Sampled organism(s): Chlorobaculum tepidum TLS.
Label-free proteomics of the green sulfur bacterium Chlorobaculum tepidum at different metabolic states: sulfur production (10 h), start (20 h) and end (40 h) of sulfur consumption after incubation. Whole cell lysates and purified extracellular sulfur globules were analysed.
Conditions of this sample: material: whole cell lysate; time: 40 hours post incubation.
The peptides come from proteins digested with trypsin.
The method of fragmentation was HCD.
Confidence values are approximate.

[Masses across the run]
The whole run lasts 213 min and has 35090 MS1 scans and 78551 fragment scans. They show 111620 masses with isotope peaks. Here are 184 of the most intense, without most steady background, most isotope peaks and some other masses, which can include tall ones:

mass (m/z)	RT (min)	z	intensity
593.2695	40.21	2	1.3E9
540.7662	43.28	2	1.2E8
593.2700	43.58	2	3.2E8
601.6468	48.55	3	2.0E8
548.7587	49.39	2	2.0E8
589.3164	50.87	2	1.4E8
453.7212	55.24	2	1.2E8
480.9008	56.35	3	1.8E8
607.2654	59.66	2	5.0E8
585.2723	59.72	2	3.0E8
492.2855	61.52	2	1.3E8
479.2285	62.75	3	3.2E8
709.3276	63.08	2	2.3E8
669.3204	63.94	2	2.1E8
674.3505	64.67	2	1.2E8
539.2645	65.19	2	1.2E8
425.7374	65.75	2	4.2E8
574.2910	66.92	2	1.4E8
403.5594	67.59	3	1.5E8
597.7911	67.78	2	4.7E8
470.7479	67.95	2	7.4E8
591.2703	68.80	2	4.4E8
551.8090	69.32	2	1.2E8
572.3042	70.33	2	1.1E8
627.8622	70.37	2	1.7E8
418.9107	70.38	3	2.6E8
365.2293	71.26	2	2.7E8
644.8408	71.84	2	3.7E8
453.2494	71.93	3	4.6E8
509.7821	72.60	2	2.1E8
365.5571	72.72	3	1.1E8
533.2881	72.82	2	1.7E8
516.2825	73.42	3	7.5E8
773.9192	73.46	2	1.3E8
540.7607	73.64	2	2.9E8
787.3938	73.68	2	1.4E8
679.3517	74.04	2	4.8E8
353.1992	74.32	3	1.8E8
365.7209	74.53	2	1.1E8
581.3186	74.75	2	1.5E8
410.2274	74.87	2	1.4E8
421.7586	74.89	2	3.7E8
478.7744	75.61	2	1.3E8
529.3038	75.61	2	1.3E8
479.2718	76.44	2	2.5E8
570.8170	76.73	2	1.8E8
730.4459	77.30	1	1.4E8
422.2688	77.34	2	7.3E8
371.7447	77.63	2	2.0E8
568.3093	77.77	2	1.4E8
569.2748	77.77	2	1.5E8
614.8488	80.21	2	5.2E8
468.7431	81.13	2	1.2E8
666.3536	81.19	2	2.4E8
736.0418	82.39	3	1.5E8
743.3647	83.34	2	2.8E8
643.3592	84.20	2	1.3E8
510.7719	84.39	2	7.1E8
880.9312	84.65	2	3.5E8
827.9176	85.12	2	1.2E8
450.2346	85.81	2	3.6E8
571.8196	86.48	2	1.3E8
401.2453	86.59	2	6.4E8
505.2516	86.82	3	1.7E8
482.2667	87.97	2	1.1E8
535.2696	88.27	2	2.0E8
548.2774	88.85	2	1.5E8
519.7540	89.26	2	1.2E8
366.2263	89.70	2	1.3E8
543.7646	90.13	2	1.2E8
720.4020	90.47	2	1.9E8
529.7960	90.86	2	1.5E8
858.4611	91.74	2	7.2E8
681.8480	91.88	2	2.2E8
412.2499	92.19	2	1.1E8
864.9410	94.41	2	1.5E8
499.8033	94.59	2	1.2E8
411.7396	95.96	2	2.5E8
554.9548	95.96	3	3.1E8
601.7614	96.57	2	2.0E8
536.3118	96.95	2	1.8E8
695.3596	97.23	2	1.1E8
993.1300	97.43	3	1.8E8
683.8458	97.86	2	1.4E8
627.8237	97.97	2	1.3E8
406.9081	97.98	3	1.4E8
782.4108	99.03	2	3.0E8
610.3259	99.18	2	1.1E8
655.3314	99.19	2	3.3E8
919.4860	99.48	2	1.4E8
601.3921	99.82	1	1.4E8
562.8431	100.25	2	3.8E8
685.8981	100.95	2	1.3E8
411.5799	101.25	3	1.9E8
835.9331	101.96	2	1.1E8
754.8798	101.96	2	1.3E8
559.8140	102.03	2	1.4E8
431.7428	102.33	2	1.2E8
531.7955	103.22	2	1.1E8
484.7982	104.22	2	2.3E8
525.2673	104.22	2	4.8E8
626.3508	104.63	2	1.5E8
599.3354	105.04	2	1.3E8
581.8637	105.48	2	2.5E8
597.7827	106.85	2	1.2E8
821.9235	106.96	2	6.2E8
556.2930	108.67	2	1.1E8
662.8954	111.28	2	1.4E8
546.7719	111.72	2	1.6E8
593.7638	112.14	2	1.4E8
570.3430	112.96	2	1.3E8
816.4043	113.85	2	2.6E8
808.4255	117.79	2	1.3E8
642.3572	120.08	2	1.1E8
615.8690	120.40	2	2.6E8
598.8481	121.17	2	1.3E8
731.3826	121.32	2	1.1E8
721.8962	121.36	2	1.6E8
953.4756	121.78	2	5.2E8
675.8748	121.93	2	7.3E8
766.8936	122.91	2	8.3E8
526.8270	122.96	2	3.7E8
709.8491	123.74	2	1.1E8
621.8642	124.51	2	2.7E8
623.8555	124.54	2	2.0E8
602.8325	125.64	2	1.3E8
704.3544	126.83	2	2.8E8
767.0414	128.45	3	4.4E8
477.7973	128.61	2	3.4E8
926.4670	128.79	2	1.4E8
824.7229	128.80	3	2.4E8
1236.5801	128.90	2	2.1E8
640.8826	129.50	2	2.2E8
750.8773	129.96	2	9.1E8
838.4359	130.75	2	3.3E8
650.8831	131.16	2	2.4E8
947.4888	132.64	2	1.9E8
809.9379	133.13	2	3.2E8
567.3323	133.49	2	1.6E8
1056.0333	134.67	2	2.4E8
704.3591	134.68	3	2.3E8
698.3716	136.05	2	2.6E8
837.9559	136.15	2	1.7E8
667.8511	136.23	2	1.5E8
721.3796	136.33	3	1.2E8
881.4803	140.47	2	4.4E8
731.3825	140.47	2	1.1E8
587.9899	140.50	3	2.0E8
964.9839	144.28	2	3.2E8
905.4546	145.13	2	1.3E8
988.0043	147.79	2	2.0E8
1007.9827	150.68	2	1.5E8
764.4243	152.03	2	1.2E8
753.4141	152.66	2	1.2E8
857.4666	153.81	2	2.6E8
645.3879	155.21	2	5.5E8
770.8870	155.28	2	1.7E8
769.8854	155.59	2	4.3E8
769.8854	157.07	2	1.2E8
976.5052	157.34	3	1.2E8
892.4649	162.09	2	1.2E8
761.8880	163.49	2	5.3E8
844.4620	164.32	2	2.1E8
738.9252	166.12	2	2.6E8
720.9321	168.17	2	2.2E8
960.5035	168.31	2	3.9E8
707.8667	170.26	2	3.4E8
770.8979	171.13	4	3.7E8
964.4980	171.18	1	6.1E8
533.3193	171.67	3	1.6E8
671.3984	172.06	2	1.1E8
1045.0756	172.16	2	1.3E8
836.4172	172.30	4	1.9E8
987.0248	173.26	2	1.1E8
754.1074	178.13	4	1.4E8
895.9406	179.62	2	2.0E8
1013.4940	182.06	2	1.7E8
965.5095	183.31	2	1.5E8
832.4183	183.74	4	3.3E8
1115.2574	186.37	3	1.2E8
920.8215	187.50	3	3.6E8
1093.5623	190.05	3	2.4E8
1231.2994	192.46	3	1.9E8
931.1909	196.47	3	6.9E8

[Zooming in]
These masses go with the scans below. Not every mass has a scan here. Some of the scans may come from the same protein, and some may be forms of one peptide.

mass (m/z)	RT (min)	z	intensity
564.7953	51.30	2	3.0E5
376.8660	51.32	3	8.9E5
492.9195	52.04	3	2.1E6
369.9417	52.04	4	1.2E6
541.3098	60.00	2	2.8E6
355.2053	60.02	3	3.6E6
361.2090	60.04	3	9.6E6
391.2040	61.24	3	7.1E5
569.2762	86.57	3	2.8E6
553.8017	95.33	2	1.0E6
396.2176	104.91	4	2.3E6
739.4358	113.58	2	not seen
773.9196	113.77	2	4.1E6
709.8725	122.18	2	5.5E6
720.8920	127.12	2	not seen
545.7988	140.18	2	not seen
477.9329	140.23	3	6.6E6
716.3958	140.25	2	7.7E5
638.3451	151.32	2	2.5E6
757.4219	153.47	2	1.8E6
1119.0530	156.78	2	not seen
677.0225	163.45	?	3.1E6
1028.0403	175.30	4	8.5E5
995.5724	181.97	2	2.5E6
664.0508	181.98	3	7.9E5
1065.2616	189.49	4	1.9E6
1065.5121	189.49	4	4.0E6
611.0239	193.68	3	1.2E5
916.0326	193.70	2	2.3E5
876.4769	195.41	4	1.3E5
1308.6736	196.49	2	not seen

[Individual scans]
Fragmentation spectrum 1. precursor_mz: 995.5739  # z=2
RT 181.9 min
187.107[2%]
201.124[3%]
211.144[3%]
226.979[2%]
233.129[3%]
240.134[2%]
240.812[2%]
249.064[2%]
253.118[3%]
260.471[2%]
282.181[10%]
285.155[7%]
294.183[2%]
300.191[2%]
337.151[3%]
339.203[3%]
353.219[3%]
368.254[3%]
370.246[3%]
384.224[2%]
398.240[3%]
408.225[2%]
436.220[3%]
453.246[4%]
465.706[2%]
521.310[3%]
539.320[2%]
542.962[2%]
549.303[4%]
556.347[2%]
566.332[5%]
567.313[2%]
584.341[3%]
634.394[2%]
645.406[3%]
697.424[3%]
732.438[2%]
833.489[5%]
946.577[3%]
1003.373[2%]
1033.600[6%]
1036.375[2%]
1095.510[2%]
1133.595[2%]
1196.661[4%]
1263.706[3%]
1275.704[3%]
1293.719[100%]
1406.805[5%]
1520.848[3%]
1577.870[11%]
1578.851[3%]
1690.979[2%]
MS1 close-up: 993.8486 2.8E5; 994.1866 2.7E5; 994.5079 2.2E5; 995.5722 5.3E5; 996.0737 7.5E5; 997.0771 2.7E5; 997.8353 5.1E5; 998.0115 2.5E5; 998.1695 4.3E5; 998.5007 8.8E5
Ions assigned:
| m/z | ion |
|---|---|
| 1293.719 | y11 |
| 1577.870 | y14 |
| 282.181 | b3-H2O |
| 285.155 | internal LGN |
| 1033.600 | y9 |
| 833.489 | y7 |
| 1406.805 | y12 |
| 566.332 | b6-H2O |
| 1196.661 | y10 |
| 1275.704 | y11-H2O |
| 946.577 | y8 |
| 201.124 | b2 |
| 645.406 | y5 |
| 1520.848 | y13 |
| 398.240 | internal LGNI |
| 211.144 | internal IP |
| 584.341 | b6 |
| 697.424 | b7 |
| 300.191 | b3 |
| 384.224 | internal VLGN |
| 567.313 | b6-NH3 |
| 556.347 | a6 |
| 732.438 | y6 |
| 187.107 | internal SV |
Sequences that fit: {"LSVLGNIPYSITSPILFR": "secure"}
From: Ribosomal RNA small subunit methyltransferase A (rsmA, Q8KE87)

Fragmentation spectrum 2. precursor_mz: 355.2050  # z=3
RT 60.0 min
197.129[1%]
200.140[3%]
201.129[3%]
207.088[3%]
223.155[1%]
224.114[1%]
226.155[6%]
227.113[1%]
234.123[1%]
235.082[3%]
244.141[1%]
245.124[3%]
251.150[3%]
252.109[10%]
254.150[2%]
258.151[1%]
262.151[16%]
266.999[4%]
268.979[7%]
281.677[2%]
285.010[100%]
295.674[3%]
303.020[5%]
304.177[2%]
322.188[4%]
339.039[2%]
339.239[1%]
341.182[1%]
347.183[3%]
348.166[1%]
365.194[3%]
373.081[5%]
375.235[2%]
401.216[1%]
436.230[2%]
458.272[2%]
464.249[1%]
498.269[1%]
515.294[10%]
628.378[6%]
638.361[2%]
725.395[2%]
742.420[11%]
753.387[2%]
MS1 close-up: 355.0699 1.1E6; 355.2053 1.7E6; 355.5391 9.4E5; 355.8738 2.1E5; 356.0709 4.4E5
Ions assigned:
| m/z | ion |
|---|---|
| 262.151 | y2 |
| 742.420 | y7 |
| 515.294 | y5 |
| 628.378 | y6 |
| 322.188 | b3 |
| 245.124 | y2-NH3 |
| 365.194 | internal IHN |
| 458.272 | y4 |
| 304.177 | b3-H2O |
| 254.150 | internal IGT[Dehydrated] |
| 375.235 | y3 |
| 725.395 | y7-NH3 |
| 436.230 | b4 |
| 341.182 | internal GT[Dehydrated]IS |
| 258.151 | y5^2 |
| 498.269 | y5-NH3 |
| 244.141 | y2-H2O |
Sequences that fit: {"AIHNIGT[Dehydrated]ISR": "probable"}
From: Glycosyl transferase, group 1 family protein (CT0839, Q8KE51)

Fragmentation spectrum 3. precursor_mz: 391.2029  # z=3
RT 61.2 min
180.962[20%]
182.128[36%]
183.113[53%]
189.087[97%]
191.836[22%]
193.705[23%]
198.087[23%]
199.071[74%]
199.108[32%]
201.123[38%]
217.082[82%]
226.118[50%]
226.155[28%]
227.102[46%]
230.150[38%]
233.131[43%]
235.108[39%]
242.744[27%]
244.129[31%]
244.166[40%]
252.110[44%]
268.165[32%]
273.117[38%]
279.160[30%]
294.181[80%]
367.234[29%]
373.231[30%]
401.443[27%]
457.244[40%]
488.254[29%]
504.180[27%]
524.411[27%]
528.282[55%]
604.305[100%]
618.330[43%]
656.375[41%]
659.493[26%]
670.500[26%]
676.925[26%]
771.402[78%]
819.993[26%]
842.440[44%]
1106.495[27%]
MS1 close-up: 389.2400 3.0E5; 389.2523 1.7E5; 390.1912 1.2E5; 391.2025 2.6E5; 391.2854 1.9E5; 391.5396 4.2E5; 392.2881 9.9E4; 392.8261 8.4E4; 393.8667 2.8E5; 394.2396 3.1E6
Ions assigned:
| m/z | ion |
|---|---|
| 294.181 | y2 |
| 771.402 | y6 |
| 528.282 | y4 |
| 842.440 | y7 |
| 656.375 | y5 |
| 457.244 | y3 |
| 201.123 | a2 |
Sequences that fit: {"IDTADKAYFK": "secure"}
From: Glycosyl transferase, group 1 family protein (CT0839, Q8KE51)

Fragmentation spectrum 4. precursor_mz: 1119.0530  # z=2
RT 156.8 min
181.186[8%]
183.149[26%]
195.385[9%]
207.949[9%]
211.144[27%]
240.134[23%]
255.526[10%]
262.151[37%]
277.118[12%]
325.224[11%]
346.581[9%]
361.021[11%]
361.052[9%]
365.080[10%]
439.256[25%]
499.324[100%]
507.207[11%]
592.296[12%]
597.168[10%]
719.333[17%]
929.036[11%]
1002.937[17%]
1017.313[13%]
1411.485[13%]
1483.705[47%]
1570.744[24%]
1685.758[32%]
Ions assigned:
| m/z | ion |
|---|---|
| 1483.705 | y13 |
| 262.151 | y2 |
| 1685.758 | y15 |
| 439.256 | b4 |
| 1570.744 | y14 |
| 719.333 | y7 |
Sequences that fit: {"VEPLLDSPYIEYVGEVGDSR": "probable"}
From: Glycosyl transferase, group 1 family protein (CT0839, Q8KE51)

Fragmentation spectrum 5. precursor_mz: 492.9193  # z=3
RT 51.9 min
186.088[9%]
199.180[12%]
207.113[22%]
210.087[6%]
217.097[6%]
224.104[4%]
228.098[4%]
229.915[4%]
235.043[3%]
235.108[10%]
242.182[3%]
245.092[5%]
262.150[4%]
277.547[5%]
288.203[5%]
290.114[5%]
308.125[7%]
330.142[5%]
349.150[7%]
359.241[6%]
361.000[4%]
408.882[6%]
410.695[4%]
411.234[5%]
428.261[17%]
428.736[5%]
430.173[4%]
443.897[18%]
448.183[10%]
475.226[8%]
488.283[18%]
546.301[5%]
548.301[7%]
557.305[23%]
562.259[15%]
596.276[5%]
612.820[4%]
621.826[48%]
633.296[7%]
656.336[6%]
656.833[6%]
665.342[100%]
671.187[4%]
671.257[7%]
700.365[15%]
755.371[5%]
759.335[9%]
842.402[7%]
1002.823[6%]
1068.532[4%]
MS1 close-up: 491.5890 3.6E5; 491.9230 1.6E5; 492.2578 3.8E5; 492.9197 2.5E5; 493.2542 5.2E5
Ions assigned:
| m/z | ion |
|---|---|
| 665.342 | y11^2 |
| 621.826 | y10^2 |
| 557.305 | y9^2 |
| 207.113 | a2 |
| 443.897 | y11^3 |
| 488.283 | y4 |
| 700.365 | y6 |
| 235.108 | b2 |
| 548.301 | y9-H2O^2 |
| 656.833 | y11-NH3^2 |
| 359.241 | y3 |
| 217.097 | b2-H2O |
| 656.336 | y11-H2O^2 |
| 428.736 | y7^2 |
| 288.203 | y2 |
| 612.820 | y10-H2O^2 |
Sequences that fit: {"FSEEKRPDEAIR": "secure"}
From: Glycosyl transferase, group 1 family protein (CT0839, Q8KE51)

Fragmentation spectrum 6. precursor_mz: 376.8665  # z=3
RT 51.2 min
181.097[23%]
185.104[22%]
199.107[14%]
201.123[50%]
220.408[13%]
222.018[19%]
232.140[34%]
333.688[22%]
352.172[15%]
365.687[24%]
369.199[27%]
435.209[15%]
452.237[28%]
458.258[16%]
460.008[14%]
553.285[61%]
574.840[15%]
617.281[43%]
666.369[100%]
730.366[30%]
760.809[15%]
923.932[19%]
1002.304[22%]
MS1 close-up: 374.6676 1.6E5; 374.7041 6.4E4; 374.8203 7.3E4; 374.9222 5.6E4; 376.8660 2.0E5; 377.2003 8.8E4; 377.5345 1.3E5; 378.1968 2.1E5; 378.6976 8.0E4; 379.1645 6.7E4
Ions assigned:
| m/z | ion |
|---|---|
| 666.369 | y6-CH4SO |
| 553.285 | y5-CH4SO |
| 617.281 | y5 |
| 232.140 | y2 |
| 730.366 | y6 |
| 452.237 | y4-CH4SO |
| 369.199 | y3 |
| 365.687 | y6^2 |
| 181.097 | b2-H2O |
| 333.688 | y6-CH4SO^2 |
| 185.104 | y3^2 |
| 352.172 | y3-NH3 |
| 199.107 | b2 |
Sequences that fit: {"TPTVLTM[Oxidation]HGR": "secure"}
From: Glycosyl transferase, group 1 family protein (CT0839, Q8KE51)

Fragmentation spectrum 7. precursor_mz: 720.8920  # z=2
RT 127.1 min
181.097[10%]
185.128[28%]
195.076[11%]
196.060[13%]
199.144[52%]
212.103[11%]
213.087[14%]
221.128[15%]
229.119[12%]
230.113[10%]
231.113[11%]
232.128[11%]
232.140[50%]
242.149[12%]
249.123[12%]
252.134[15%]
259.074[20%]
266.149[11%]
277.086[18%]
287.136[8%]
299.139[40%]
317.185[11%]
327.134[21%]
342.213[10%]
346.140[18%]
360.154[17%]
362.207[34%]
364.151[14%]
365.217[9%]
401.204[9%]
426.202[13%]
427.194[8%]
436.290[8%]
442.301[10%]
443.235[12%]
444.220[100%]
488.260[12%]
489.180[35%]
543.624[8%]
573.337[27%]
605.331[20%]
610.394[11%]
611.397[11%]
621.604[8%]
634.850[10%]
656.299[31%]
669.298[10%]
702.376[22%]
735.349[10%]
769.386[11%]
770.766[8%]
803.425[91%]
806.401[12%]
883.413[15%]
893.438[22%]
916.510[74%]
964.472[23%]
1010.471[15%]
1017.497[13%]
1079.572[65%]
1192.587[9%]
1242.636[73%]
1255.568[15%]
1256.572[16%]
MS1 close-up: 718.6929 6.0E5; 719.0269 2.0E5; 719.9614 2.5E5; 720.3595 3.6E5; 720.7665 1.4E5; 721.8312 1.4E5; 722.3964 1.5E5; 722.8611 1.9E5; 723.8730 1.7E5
Ions assigned:
| m/z | ion |
|---|---|
| 803.425 | y7 |
| 916.510 | y8 |
| 1242.636 | y10 |
| 1079.572 | y9 |
| 199.144 | b2 |
| 362.207 | b3 |
| 573.337 | y5 |
| 702.376 | y6 |
| 426.202 | internal VYY |
| 401.204 | internal LTEG |
| 287.136 | y2-NH3 |
Sequences that fit: {"VVYYLTEGLVER": "secure"}
From: Glycosyl transferase, group 1 family protein (CT0839, Q8KE51)

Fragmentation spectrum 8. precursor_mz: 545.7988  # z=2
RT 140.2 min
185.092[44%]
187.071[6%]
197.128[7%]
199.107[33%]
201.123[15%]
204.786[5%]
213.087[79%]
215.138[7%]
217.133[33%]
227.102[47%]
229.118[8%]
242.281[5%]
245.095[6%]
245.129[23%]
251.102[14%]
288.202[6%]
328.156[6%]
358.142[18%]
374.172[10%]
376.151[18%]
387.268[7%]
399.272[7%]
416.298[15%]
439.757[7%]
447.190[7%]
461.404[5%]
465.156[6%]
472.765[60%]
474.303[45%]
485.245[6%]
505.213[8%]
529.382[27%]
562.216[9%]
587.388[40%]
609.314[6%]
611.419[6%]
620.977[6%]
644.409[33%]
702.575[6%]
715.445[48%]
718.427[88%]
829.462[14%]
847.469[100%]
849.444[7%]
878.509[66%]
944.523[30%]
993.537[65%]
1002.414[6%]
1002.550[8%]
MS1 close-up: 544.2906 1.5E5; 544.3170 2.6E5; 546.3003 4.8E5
Ions assigned:
| m/z | ion |
|---|---|
| 213.087 | b2 |
| 878.509 | y7 |
| 993.537 | y8 |
| 715.445 | y6 |
| 185.092 | a2 |
| 644.409 | y5 |
| 529.382 | y4 |
| 376.151 | b3 |
| 358.142 | b3-H2O |
| 416.298 | y3 |
| 562.216 | b5 |
| 447.190 | b4 |
| 399.272 | y3-NH3 |
| 439.757 | y7^2 |
Sequences that fit: {"PDYADILKR": "secure"}
From: Glycosyl transferase, group 1 family protein (CT0839, Q8KE51)

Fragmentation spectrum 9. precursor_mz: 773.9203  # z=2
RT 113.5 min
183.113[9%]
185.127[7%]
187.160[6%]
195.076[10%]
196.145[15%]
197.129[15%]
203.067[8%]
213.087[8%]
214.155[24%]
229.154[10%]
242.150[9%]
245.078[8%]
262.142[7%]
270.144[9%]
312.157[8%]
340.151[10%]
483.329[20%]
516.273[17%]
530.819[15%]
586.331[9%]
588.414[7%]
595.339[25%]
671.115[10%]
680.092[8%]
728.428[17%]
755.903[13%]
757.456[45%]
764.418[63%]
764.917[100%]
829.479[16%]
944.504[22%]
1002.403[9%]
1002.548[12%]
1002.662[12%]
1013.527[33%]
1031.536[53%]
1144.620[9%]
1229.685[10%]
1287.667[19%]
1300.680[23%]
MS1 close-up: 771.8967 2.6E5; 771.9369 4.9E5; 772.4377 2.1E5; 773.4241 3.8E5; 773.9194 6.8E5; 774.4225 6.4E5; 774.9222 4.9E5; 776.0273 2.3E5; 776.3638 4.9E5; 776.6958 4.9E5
Ions assigned:
| m/z | ion |
|---|---|
| 764.917 | precursor-H2O^2 |
| 1031.536 | b11 |
| 1013.527 | b11-H2O |
| 1300.680 | b14-H2O |
| 944.504 | b10 |
| 483.329 | b5 |
| 516.273 | b11^2 |
| 728.428 | b8 |
| 829.479 | b9 |
| 229.154 | y2 |
| 1144.620 | b12 |
| 203.067 | internal DS |
| 185.127 | internal IA |
Sequences that fit: {"KVIAASSATDSLSSLP": "probable"}
From: Glycosyl transferase, group 1 family protein (CT0839, Q8KE51)

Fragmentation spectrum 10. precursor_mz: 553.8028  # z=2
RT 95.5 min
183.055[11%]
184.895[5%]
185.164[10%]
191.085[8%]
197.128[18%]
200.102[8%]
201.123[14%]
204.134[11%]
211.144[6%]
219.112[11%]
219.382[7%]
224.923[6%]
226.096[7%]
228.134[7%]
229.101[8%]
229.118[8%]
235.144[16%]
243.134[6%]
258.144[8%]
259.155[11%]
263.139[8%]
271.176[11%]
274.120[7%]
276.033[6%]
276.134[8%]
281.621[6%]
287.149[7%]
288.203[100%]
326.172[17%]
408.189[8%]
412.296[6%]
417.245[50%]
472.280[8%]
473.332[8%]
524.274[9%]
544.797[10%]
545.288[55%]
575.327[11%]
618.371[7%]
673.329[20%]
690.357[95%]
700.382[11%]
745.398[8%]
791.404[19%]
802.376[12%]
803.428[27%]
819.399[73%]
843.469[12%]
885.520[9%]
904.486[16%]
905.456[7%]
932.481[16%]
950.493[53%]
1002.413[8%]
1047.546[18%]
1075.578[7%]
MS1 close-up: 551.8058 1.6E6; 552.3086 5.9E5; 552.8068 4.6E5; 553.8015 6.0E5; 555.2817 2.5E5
Ions assigned:
| m/z | ion |
|---|---|
| 288.203 | y2 |
| 690.357 | b6 |
| 819.399 | b7 |
| 545.288 | precursor-NH3^2 |
| 950.493 | y8 |
| 417.245 | y3 |
| 803.428 | y7 |
| 673.329 | b6-NH3 |
| 791.404 | a7 |
| 904.486 | a8 |
| 932.481 | b8 |
| 201.123 | internal SI |
| 802.376 | b7-NH3 |
| 219.112 | internal FA |
| 271.176 | y2-NH3 |
| 575.327 | b5 |
| 544.797 | precursor-H2O^2 |
| 229.118 | internal ID |
| 287.149 | b2-NH3 |
| 243.134 | internal EL |
Sequences that fit: {"RFASIDELR": "secure"}
From: Riboflavin biosynthesis protein (ribF, Q8KFS8)

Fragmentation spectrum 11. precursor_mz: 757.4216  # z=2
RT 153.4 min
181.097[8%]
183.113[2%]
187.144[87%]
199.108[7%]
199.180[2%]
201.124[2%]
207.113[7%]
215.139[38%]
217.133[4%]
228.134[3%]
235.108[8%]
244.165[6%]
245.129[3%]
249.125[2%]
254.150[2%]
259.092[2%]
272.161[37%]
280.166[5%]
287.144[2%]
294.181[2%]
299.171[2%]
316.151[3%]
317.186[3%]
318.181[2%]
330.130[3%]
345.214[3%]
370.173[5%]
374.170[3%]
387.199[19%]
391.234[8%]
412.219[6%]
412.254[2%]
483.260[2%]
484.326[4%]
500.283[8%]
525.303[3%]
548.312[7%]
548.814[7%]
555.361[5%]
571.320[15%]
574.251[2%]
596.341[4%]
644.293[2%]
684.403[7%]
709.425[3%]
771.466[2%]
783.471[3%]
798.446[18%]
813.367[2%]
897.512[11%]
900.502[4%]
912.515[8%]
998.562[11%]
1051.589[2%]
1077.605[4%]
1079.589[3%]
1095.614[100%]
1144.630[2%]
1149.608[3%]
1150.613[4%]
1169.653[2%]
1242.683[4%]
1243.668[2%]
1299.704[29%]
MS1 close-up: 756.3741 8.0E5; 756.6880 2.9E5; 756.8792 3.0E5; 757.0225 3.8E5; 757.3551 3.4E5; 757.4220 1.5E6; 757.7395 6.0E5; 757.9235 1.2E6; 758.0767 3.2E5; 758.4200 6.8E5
Ions assigned:
| m/z | ion |
|---|---|
| 1095.614 | y10 |
| 187.144 | a2 |
| 215.139 | b2 |
| 272.161 | b3 |
| 1299.704 | y12 |
| 387.199 | y3 |
| 798.446 | y7 |
| 571.320 | y5 |
| 998.562 | y9 |
| 897.512 | y8 |
| 500.283 | y4 |
| 181.097 | internal PT-H2O |
| 199.108 | internal PT |
| 548.814 | y10^2 M+1 |
| 548.312 | y10^2 |
| 684.403 | y6 |
| 412.219 | internal PTVN |
| 244.165 | a3 |
| 370.173 | y3-NH3 |
| 217.133 | internal FP-CO |
| 596.341 | internal PTVNLA |
| 1242.683 | y11 |
| 1077.605 | y10-H2O |
| 525.303 | internal PTVNL |
| 245.129 | internal FP |
| 228.134 | internal NL |
| 201.124 | internal TV |
| 483.260 | y4-NH3 |
| 299.171 | internal NLA |
| 183.113 | internal TV-H2O |
| 254.150 | b3-H2O |
| 412.254 | internal NLAL |
Sequences that fit: {"TIGFPTVNLALPDR": "secure"}
From: Riboflavin biosynthesis protein (ribF, Q8KFS8)
Likely interfering peptide: VFASAPM[Oxidation]PTAIASVEEVAPIVR, charge 3, m/z 757.74; its peaks: b3 318.181, y4 484.326, y5 555.361, y7 783.471, y8 912.515, y11 1169.653

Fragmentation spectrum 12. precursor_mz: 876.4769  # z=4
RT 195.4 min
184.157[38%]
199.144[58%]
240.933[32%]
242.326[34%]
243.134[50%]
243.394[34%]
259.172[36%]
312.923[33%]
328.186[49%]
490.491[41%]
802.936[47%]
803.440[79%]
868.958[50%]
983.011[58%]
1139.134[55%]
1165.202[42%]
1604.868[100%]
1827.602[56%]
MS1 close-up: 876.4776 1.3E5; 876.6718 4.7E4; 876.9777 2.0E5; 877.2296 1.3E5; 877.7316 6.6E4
Ions assigned:
| m/z | ion |
|---|---|
| 1604.868 | y14 |
| 803.440 | y14^2 M+1 |
| 199.144 | b2 |
| 328.186 | b3 |
| 802.936 | y14^2 |
Sequences that fit: {"VVEIGPGFGALTTAILEVMPSFTAIEKDRELAK": "uncertain"}
From: Ribosomal RNA small subunit methyltransferase A (rsmA, Q8KE87), if the peptide is right

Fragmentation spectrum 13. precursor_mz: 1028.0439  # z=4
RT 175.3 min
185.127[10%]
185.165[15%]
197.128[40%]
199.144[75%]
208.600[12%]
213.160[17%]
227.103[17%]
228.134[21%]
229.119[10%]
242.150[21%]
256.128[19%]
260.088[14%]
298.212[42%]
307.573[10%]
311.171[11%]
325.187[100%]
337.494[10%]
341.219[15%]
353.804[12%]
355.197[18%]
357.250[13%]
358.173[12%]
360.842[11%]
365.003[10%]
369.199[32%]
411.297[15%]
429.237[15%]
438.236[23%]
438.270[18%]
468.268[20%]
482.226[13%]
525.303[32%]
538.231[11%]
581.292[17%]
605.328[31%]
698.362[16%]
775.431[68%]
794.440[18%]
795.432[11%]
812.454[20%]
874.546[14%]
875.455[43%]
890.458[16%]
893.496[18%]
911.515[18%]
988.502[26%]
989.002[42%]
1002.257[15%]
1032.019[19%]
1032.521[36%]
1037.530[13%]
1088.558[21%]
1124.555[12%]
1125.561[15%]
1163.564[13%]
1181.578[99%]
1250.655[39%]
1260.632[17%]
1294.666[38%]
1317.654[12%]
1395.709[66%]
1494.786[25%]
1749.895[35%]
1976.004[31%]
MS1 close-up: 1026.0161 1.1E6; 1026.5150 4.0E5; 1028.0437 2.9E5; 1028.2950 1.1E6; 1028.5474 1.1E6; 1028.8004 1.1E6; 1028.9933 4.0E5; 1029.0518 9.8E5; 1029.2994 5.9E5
Ions assigned:
| m/z | ion |
|---|---|
| 325.187 | internal PVQ |
| 1181.578 | y11 |
| 199.144 | b2 |
| 775.431 | y7 |
| 1395.709 | y13 |
| 875.455 | y17^2 |
| 989.002 | y19^2 M+1 |
| 298.212 | b3 |
| 197.128 | internal PV |
| 1250.655 | y24^2 |
| 1294.666 | y12 |
| 1032.521 | y20^2 M+1 |
| 1749.895 | y17 |
| 525.303 | internal PVQLS |
| 369.199 | y3 |
| 605.328 | y5 |
| 1976.004 | y19 |
| 988.502 | y19^2 |
| 1494.786 | y14 |
| 228.134 | internal VQ |
| 1088.558 | y21^2 |
| 242.150 | internal LQ |
| 812.454 | b8 |
| 468.268 | y4 |
| 1032.019 | y20^2 |
| 256.128 | internal PSA |
| 794.440 | b8-H2O |
| 355.197 | internal PSAV |
| 911.515 | b9 |
| 438.270 | internal LPVQ |
| 893.496 | b9-H2O |
| 227.103 | internal PE |
| 213.160 | internal VL |
| 581.292 | internal PEPSAV |
| 890.458 | y8 |
| 698.362 | y13^2 |
| 185.165 | internal VL-CO |
| 411.297 | b4 |
| 429.237 | internal DTVL |
| 341.219 | internal VLQ |
| 1125.561 | y10 M+1 |
| 1037.530 | y9 |
| 1163.564 | y11-H2O |
| 482.226 | internal PEPSA |
| 1124.555 | y10 |
| 358.173 | internal SVNG |
| 795.432 | b8-NH3 |
| 229.119 | internal LD |
Sequences that fit: {"VVVLQGDTVLDSVNGLPVQLSPEPSAVTIGSFDGLHVGHR": "secure"}
From: Riboflavin biosynthesis protein (ribF, Q8KFS8)

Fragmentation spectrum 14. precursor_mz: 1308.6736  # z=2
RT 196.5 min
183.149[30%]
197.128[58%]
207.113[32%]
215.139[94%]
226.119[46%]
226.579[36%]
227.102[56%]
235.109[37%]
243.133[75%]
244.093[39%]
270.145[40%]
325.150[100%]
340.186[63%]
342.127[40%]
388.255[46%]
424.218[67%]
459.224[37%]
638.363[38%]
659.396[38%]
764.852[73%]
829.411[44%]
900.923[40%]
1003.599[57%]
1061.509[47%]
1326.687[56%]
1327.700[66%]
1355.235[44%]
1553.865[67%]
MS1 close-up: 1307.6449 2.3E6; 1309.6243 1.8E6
Ions assigned: no ion series assigned
Sequences that fit: unidentified

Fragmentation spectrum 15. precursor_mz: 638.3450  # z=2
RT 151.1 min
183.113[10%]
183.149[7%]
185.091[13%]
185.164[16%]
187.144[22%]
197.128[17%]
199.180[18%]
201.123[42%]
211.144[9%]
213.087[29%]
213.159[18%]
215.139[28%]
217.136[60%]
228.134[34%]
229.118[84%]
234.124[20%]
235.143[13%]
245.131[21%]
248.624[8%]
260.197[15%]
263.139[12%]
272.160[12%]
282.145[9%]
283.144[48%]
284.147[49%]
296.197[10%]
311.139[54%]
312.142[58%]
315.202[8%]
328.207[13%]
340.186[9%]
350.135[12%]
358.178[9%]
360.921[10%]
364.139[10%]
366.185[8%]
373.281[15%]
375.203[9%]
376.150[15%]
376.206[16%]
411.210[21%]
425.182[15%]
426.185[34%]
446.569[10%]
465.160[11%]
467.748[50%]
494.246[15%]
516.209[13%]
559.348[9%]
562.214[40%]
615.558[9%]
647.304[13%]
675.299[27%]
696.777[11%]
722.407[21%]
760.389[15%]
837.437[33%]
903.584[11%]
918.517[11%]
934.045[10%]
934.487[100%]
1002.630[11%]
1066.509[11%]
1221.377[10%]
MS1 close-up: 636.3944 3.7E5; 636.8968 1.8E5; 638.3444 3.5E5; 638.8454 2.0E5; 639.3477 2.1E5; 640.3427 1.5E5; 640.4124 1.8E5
Ions assigned:
| m/z | ion |
|---|---|
| 934.487 | y8 |
| 229.118 | b2 |
| 467.748 | y8^2 |
| 201.123 | a2 |
| 562.214 | internal PDYAD |
| 837.437 | y7 |
| 675.299 | internal PDYADI |
| 722.407 | y6 |
| 376.150 | internal PDY |
| 260.197 | y2 |
| 373.281 | y3 |
| 350.135 | internal DYA |
| 465.160 | internal DYAD |
| 559.348 | y5 |
Sequences that fit: {"LDLPDYADILK": "secure"}
From: Glycosyl transferase, group 1 family protein (CT0839, Q8KE51)

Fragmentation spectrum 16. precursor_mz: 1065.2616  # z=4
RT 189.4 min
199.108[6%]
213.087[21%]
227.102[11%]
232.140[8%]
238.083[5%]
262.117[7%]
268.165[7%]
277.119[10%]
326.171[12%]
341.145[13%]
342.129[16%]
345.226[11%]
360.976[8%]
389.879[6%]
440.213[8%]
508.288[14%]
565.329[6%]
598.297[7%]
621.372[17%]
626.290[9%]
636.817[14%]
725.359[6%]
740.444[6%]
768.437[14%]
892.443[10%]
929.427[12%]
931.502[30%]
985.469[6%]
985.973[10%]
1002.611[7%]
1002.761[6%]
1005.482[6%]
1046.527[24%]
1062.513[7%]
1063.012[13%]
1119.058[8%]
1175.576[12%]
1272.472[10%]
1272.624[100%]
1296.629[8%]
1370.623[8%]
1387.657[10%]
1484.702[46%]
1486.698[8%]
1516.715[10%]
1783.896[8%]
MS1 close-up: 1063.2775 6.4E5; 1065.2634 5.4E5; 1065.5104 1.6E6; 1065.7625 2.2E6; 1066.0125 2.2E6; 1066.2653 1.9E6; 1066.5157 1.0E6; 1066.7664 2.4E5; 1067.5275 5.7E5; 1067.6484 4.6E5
Ions assigned:
| m/z | ion |
|---|---|
| 1272.624 | y10 |
| 1484.702 | y12 |
| 931.502 | y7 |
| 1046.527 | y8 |
| 213.087 | internal PD |
| 621.372 | y5 |
| 342.129 | internal DPE |
| 508.288 | y4 |
| 768.437 | y6 |
| 636.817 | y10^2 |
| 1063.012 | b19^2 M+1 |
| 341.145 | internal PEN |
| 326.171 | internal PDI |
| 929.427 | y15-NH3^2 |
| 1175.576 | y9 |
| 227.102 | internal PE |
| 345.226 | y3 |
| 1387.657 | y11 |
| 277.119 | internal FE |
| 892.443 | b16^2 |
| 626.290 | internal PDINW |
| 1119.058 | b20^2 |
| 232.140 | y2 |
| 1370.623 | y11-NH3 |
| 440.213 | internal PDIN |
| 1783.896 | b16 |
| 262.117 | internal FN |
| 1062.513 | b19^2 |
| 268.165 | b3 |
| 725.359 | internal PDINWV |
| 199.108 | internal PE-CO |
| 1005.482 | b18^2 |
Sequences that fit: {"APVPDINWVGTIYHGYPENLFEFNPDPEDYFLYLGR": "probable"}
From: Glycosyl transferase, group 1 family protein (CT0839, Q8KE51)

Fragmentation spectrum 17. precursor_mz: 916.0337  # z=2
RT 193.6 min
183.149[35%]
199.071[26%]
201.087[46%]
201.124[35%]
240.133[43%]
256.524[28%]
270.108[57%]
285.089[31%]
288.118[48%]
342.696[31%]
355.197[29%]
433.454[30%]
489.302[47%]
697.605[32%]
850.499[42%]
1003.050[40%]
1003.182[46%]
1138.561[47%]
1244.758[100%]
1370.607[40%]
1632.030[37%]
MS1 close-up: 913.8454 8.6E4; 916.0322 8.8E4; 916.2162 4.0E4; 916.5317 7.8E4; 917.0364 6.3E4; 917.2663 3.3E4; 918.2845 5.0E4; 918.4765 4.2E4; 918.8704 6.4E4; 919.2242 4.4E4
Ions assigned:
| m/z | ion |
|---|---|
| 1244.758 | y11 |
| 270.108 | b3-H2O |
| 288.118 | b3 |
| 489.302 | y4 |
| 201.087 | b2 |
| 850.499 | y7 |
| 355.197 | internal SVPA |
Sequences that fit: {"AESLSVPALITLFTQLK": "probable"}
From: Ribosomal RNA small subunit methyltransferase A (rsmA, Q8KE87)

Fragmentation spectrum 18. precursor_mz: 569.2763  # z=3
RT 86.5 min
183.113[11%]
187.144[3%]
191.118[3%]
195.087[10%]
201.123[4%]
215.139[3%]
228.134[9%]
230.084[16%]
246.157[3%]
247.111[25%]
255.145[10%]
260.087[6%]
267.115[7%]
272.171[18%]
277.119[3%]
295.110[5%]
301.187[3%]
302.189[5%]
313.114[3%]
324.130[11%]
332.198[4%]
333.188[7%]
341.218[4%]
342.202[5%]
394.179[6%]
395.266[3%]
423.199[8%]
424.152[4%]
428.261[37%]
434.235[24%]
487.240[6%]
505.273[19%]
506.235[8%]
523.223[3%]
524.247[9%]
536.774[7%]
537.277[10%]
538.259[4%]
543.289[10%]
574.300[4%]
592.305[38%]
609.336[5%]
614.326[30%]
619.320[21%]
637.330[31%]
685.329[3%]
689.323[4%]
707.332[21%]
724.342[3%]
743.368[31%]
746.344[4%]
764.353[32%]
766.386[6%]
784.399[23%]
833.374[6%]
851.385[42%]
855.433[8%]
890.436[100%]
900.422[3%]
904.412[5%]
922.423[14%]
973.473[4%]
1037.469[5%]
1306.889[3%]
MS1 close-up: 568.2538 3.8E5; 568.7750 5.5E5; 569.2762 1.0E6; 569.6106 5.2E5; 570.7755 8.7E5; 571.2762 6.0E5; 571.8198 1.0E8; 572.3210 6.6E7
Ions assigned:
| m/z | ion |
|---|---|
| 851.385 | y9 |
| 592.305 | y6 |
| 764.353 | y8 |
| 637.330 | b6 |
| 434.235 | y4 |
| 784.399 | b7 |
| 619.320 | b6-H2O |
| 707.332 | y7 |
| 505.273 | y5 |
| 922.423 | y10 |
| 183.113 | internal VT-H2O |
| 324.130 | b3 |
| 195.087 | b2 |
| 524.247 | b5 |
| 855.433 | b8 |
| 506.235 | b5-H2O |
| 423.199 | b4 |
| 333.188 | y3 |
| 766.386 | b7-H2O |
| 260.087 | internal SGD |
| 833.374 | y9-H2O |
| 904.412 | y10-H2O |
| 609.336 | a6 |
| 574.300 | y6-H2O |
| 746.344 | y8-H2O |
| 332.198 | internal LFA |
| 689.323 | y7-H2O |
| 201.123 | internal VT |
| 246.157 | y2 |
| 187.144 | internal TL-CO |
| 215.139 | internal TL |
Sequences that fit: {"GHEVTLFASGDSATSAR": "secure"}
From: Glycosyl transferase, group 1 family protein (CT0839, Q8KE51)
Likely interfering peptide: VM[Oxidation]FEADGVPR, charge 2, m/z 568.77; its peaks: b2 247.111, y2 272.171, b3 394.179, y4 428.261, b4 523.223, y5 543.289, y6 614.326, y7 743.368, y8 890.436, y9 1037.469

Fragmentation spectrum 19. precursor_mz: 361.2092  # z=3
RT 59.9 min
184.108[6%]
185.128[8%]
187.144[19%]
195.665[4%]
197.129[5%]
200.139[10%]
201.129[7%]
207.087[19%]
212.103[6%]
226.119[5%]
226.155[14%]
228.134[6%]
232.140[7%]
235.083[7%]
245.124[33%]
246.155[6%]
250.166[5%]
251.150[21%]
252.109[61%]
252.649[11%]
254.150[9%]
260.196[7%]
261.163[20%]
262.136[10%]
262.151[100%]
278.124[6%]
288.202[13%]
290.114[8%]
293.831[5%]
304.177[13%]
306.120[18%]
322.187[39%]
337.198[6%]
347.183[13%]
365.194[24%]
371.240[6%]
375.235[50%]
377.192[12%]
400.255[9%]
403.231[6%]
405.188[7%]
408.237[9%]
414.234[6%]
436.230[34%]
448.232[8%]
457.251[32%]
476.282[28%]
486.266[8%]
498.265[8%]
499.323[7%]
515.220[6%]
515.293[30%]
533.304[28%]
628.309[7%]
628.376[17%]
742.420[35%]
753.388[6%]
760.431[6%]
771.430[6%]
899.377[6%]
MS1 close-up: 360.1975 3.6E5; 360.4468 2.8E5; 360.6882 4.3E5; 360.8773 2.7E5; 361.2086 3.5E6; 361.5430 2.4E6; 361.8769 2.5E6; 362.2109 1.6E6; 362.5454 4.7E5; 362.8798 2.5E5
Relative to scan 2, this peptide measures about 18.01 Da heavier. The peaks in common include that scan's b3, b4, y2 and y3. Moved by the same mass: scan 2's y4 to 476.282, y5 to 533.304, y7 to 760.431.
Ions assigned:
| m/z | ion |
|---|---|
| 262.151 | y2 |
| 252.109 | internal HN |
| 375.235 | y3 |
| 322.187 | b3 |
| 742.420 | y7-H2O |
| 436.230 | b4 |
| 245.124 | y2-NH3 |
| 515.293 | y5-H2O |
| 476.282 | y4 |
| 533.304 | y5 |
| 365.194 | internal IHN |
| 251.150 | internal IH |
| 628.376 | y6-H2O |
| 304.177 | b3-H2O |
| 200.139 | internal NI-CO |
| 254.150 | y7^3 |
| 408.237 | a4 |
| 185.128 | b2 |
| 760.431 | y7 |
| 228.134 | internal NI |
Sequences that fit: {"AIHNIGTISR": "secure"}
From: Glycosyl transferase, group 1 family protein (CT0839, Q8KE51)

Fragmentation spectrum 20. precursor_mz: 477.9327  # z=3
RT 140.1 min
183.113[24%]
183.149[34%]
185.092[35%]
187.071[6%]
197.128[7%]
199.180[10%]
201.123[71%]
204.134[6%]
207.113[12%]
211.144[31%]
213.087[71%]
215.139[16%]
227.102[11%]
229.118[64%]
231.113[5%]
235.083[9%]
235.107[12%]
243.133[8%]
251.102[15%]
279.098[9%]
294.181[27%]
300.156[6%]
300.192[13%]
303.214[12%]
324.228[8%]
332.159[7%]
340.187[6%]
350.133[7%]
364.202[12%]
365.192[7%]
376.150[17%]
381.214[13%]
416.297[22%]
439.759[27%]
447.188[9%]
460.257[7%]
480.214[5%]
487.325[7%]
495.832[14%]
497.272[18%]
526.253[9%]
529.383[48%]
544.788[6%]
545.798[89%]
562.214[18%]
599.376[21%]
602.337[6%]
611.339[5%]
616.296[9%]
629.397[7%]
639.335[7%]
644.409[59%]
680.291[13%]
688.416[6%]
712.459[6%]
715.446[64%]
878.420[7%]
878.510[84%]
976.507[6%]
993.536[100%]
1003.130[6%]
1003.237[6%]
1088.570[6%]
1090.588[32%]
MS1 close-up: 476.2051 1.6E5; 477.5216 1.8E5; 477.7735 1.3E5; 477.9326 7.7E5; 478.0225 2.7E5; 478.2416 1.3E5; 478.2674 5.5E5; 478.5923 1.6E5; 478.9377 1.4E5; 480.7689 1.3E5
Compared with scan 15, the neutral mass is about 156.10 Da heavier. Shared peaks include scan 15's b2. Shifted by that mass: that scan's y2 to 416.297 (y3 here), y3 to 529.383 (y4 here), y5 to 715.446 (y6 here), y6 to 878.510 (y7 here), y7 to 993.536 (y8 here).
Ions assigned:
| m/z | ion |
|---|---|
| 993.536 | y8 |
| 545.798 | y9^2 |
| 878.510 | y7 |
| 201.123 | a2 |
| 213.087 | internal PD |
| 715.446 | y6 |
| 229.118 | b2 |
| 644.409 | y5 |
| 529.383 | y4 |
| 185.092 | internal PD-CO |
| 183.149 | internal LP-CO |
| 1090.588 | y9 |
| 211.144 | internal LP |
| 439.759 | y7^2 |
| 416.297 | y3 |
| 497.272 | y8^2 |
| 562.214 | internal PDYAD |
| 376.150 | internal PDY |
| 251.102 | internal DY-CO |
| 207.113 | internal YA-CO |
| 235.107 | internal YA |
| 303.214 | y2 |
| 364.202 | y9^3 |
| 447.188 | internal PDYA |
| 279.098 | internal DY |
| 350.133 | internal DYA |
| 976.507 | y8-NH3 |
| 300.156 | internal ADI |
| 187.071 | internal AD |
| 602.337 | y10^2 |
Sequences that fit: {"LDLPDYADILKR": "secure"}
From: Glycosyl transferase, group 1 family protein (CT0839, Q8KE51)

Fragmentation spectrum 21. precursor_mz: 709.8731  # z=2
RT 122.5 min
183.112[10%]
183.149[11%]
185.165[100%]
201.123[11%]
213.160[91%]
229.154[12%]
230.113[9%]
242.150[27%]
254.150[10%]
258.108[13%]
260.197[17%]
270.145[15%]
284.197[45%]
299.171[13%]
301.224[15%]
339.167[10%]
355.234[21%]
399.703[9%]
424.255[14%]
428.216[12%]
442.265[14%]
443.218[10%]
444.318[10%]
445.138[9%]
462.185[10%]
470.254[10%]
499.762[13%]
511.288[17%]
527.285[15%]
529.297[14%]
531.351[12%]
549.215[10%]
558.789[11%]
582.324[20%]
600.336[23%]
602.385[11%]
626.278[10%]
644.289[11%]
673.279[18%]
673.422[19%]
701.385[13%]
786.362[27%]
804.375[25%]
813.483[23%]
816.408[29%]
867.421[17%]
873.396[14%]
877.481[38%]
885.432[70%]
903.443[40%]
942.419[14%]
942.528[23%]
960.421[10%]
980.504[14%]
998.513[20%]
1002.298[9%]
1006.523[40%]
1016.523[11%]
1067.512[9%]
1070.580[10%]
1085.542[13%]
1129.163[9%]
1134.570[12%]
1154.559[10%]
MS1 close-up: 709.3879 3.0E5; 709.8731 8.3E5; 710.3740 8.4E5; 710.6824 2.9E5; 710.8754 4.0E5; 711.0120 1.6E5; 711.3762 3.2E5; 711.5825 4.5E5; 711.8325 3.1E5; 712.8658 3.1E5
Relative to scan 9, the neutral mass is about 128.09 Da lighter. Recurring here: that scan's y2. Moved by the same mass: that scan's b5 to 355.234 (b4 here), b8 to 600.336 (b7 here), b9 to 701.385 (b8 here), b10 to 816.408 (b9 here), b11 to 903.443 (b10 here).
Ions assigned:
| m/z | ion |
|---|---|
| 185.165 | a2 |
| 213.160 | b2 |
| 885.432 | b10-H2O |
| 284.197 | b3 |
| 903.443 | b10 |
| 816.408 | b9 |
| 600.336 | b7 |
| 355.234 | b4 |
| 998.513 | b11-H2O |
| 582.324 | b7-H2O |
| 511.288 | b6-H2O |
| 442.265 | b5 |
| 424.255 | b5-H2O |
| 529.297 | b6 |
| 701.385 | b8 |
| 1085.542 | b12-H2O |
| 229.154 | y2 |
| 1016.523 | b11 |
| 201.123 | internal SL |
| 183.112 | internal SL-H2O |
| 230.113 | internal AAS |
Sequences that fit: {"VIAASSATDSLSSLP": "secure"}
From: Glycosyl transferase, group 1 family protein (CT0839, Q8KE51)

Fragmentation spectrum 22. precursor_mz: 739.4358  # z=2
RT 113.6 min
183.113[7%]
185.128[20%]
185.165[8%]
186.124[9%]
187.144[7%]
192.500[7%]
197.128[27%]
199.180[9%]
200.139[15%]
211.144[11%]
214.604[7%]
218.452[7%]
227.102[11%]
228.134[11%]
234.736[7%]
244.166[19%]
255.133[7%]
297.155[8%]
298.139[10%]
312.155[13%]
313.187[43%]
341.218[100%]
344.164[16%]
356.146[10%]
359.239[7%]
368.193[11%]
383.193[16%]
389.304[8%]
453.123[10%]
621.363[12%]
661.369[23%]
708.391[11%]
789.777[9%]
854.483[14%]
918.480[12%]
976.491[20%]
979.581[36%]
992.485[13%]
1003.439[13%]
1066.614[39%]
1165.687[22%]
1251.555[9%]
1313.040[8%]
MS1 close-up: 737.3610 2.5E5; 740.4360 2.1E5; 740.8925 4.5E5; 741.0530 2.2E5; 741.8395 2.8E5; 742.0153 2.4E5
Ions assigned:
| m/z | ion |
|---|---|
| 341.218 | y3 |
| 313.187 | b3 |
| 1066.614 | y10 |
| 979.581 | y9 |
| 197.128 | internal VP |
| 1165.687 | y11 |
| 185.128 | b2 |
| 244.166 | y2 |
| 200.139 | internal QV-CO |
| 211.144 | internal PL |
| 228.134 | internal QV |
Sequences that fit: {"IAQVSPLIESVPPK": "probable"}
From: Glycosyl transferase, group 1 family protein (CT0839, Q8KE51)

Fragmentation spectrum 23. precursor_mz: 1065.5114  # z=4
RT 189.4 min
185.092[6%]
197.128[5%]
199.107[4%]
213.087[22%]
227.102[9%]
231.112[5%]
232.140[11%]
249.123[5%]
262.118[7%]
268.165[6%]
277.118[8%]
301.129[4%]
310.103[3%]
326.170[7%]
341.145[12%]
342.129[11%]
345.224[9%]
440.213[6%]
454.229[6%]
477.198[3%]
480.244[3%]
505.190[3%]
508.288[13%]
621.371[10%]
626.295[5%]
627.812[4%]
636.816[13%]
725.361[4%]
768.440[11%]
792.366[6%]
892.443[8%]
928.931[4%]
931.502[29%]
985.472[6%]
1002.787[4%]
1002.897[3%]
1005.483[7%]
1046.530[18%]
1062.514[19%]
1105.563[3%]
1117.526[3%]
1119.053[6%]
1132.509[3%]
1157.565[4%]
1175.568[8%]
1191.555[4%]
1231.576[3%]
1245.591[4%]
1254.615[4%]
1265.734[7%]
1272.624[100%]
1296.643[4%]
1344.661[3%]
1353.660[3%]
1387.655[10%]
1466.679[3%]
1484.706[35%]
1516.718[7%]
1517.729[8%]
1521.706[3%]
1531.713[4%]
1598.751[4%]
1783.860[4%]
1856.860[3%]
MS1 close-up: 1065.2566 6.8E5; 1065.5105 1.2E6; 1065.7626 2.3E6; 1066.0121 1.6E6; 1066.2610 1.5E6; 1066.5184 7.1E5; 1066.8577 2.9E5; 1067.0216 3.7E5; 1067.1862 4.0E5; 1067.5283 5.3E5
Ions assigned:
| m/z | ion |
|---|---|
| 1272.624 | y10 |
| 1484.706 | y12 |
| 931.502 | y7 |
| 213.087 | internal PD |
| 1062.514 | b19^2 |
| 1046.530 | y8 |
| 636.816 | y10^2 |
| 508.288 | y4 |
| 341.145 | internal PEN |
| 342.129 | internal DPE |
| 768.440 | y6 |
| 232.140 | y2 |
| 1387.655 | y11 |
| 621.371 | y5 |
| 227.102 | internal PE |
| 345.224 | y3 |
| 277.118 | internal FE |
| 1175.568 | y9 |
| 892.443 | b16^2 |
| 326.170 | internal PDI |
| 262.118 | internal FN |
| 1005.483 | b18^2 |
| 1119.053 | b20^2 |
| 440.213 | internal PDIN |
| 185.092 | internal PD-CO |
| 268.165 | b3 |
| 454.229 | internal PENL |
| 626.295 | internal PDINW |
| 249.123 | internal FE-CO |
| 197.128 | internal PV |
| 1254.615 | y10-H2O |
| 627.812 | y10-H2O^2 |
| 1598.751 | y13 |
| 1157.565 | y9-H2O |
| 928.931 | y15-H2O^2 |
| 199.107 | internal PE-CO |
| 725.361 | internal PDINWV |
| 301.129 | internal NW |
| 480.244 | b5 |
| 505.190 | internal PEDY |
| 1856.860 | y15-H2O |
Sequences that fit: {"APVPDINWVGTIYHGYPENLFEFNPDPEDYFLYLGR at M+1": "secure"}
From: Glycosyl transferase, group 1 family protein (CT0839, Q8KE51)

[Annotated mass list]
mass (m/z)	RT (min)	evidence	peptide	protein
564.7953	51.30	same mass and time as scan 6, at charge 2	TPTVLTM[Oxidation]HGR	Glycosyl transferase, group 1 family protein (Q8KE51)
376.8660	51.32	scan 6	TPTVLTM[Oxidation]HGR	Glycosyl transferase, group 1 family protein (Q8KE51)
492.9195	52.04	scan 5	FSEEKRPDEAIR	Glycosyl transferase, group 1 family protein (Q8KE51)
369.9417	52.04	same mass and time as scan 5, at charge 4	FSEEKRPDEAIR	Glycosyl transferase, group 1 family protein (Q8KE51)
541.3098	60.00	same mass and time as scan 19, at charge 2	AIHNIGTISR	Glycosyl transferase, group 1 family protein (Q8KE51)
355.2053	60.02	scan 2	AIHNIGT[Dehydrated]ISR	Glycosyl transferase, group 1 family protein (Q8KE51)
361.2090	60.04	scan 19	AIHNIGTISR	Glycosyl transferase, group 1 family protein (Q8KE51)
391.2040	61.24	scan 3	IDTADKAYFK	Glycosyl transferase, group 1 family protein (Q8KE51)
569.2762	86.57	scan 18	GHEVTLFASGDSATSAR	Glycosyl transferase, group 1 family protein (Q8KE51)
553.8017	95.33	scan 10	RFASIDELR	ribF
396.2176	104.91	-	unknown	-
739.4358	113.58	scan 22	IAQVSPLIESVPPK	Glycosyl transferase, group 1 family protein (Q8KE51)
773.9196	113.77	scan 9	KVIAASSATDSLSSLP	Glycosyl transferase, group 1 family protein (Q8KE51)
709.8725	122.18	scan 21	VIAASSATDSLSSLP	Glycosyl transferase, group 1 family protein (Q8KE51)
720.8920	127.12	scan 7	VVYYLTEGLVER	Glycosyl transferase, group 1 family protein (Q8KE51)
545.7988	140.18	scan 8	PDYADILKR	Glycosyl transferase, group 1 family protein (Q8KE51)
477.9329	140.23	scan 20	LDLPDYADILKR	Glycosyl transferase, group 1 family protein (Q8KE51)
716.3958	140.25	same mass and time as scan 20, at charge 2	LDLPDYADILKR	Glycosyl transferase, group 1 family protein (Q8KE51)
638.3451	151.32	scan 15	LDLPDYADILK	Glycosyl transferase, group 1 family protein (Q8KE51)
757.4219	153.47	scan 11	TIGFPTVNLALPDR	ribF
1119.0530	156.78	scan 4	VEPLLDSPYIEYVGEVGDSR	Glycosyl transferase, group 1 family protein (Q8KE51)
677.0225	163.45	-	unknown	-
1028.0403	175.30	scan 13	VVVLQGDTVLDSVNGLPVQLSPEPSAVTIGSFDGLHVGHR	ribF
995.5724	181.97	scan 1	LSVLGNIPYSITSPILFR	rsmA
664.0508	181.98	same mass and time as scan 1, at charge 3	LSVLGNIPYSITSPILFR	rsmA
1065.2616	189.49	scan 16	APVPDINWVGTIYHGYPENLFEFNPDPEDYFLYLGR	Glycosyl transferase, group 1 family protein (Q8KE51)
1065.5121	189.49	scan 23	APVPDINWVGTIYHGYPENLFEFNPDPEDYFLYLGR at M+1	Glycosyl transferase, group 1 family protein (Q8KE51)
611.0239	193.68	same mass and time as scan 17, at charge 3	AESLSVPALITLFTQLK	rsmA
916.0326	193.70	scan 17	AESLSVPALITLFTQLK	rsmA
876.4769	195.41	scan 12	VVEIGPGFGALTTAILEVMPSFTAIEKDRELAK (uncertain)	rsmA, if the peptide is right
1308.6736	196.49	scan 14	unknown	-

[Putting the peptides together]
- Scans 1 and 17: 2 peptides of Ribosomal RNA small subunit methyltransferase A (rsmA, Q8KE87). These scans cover residues 105-122 and 242-258 of its 275 residues. Scan 12 may belong here too.
- Scans 2, 3, 4, 5, 6, 7, 8, 9, 15, 16, 18, 19, 20, 21, 22 and 23: 14 peptides of Glycosyl transferase, group 1 family protein (CT0839, Q8KE51). These scans cover residues 6-19, 27-55, 112-133, 148-195, 210-219, 222-241, 306-315 and 341-356 of its 356 residues.
- Scans 10, 11 and 13: 3 peptides of Riboflavin biosynthesis protein (ribF, Q8KFS8). These scans cover residues 3-42, 215-228 and 298-306 of its 321 residues.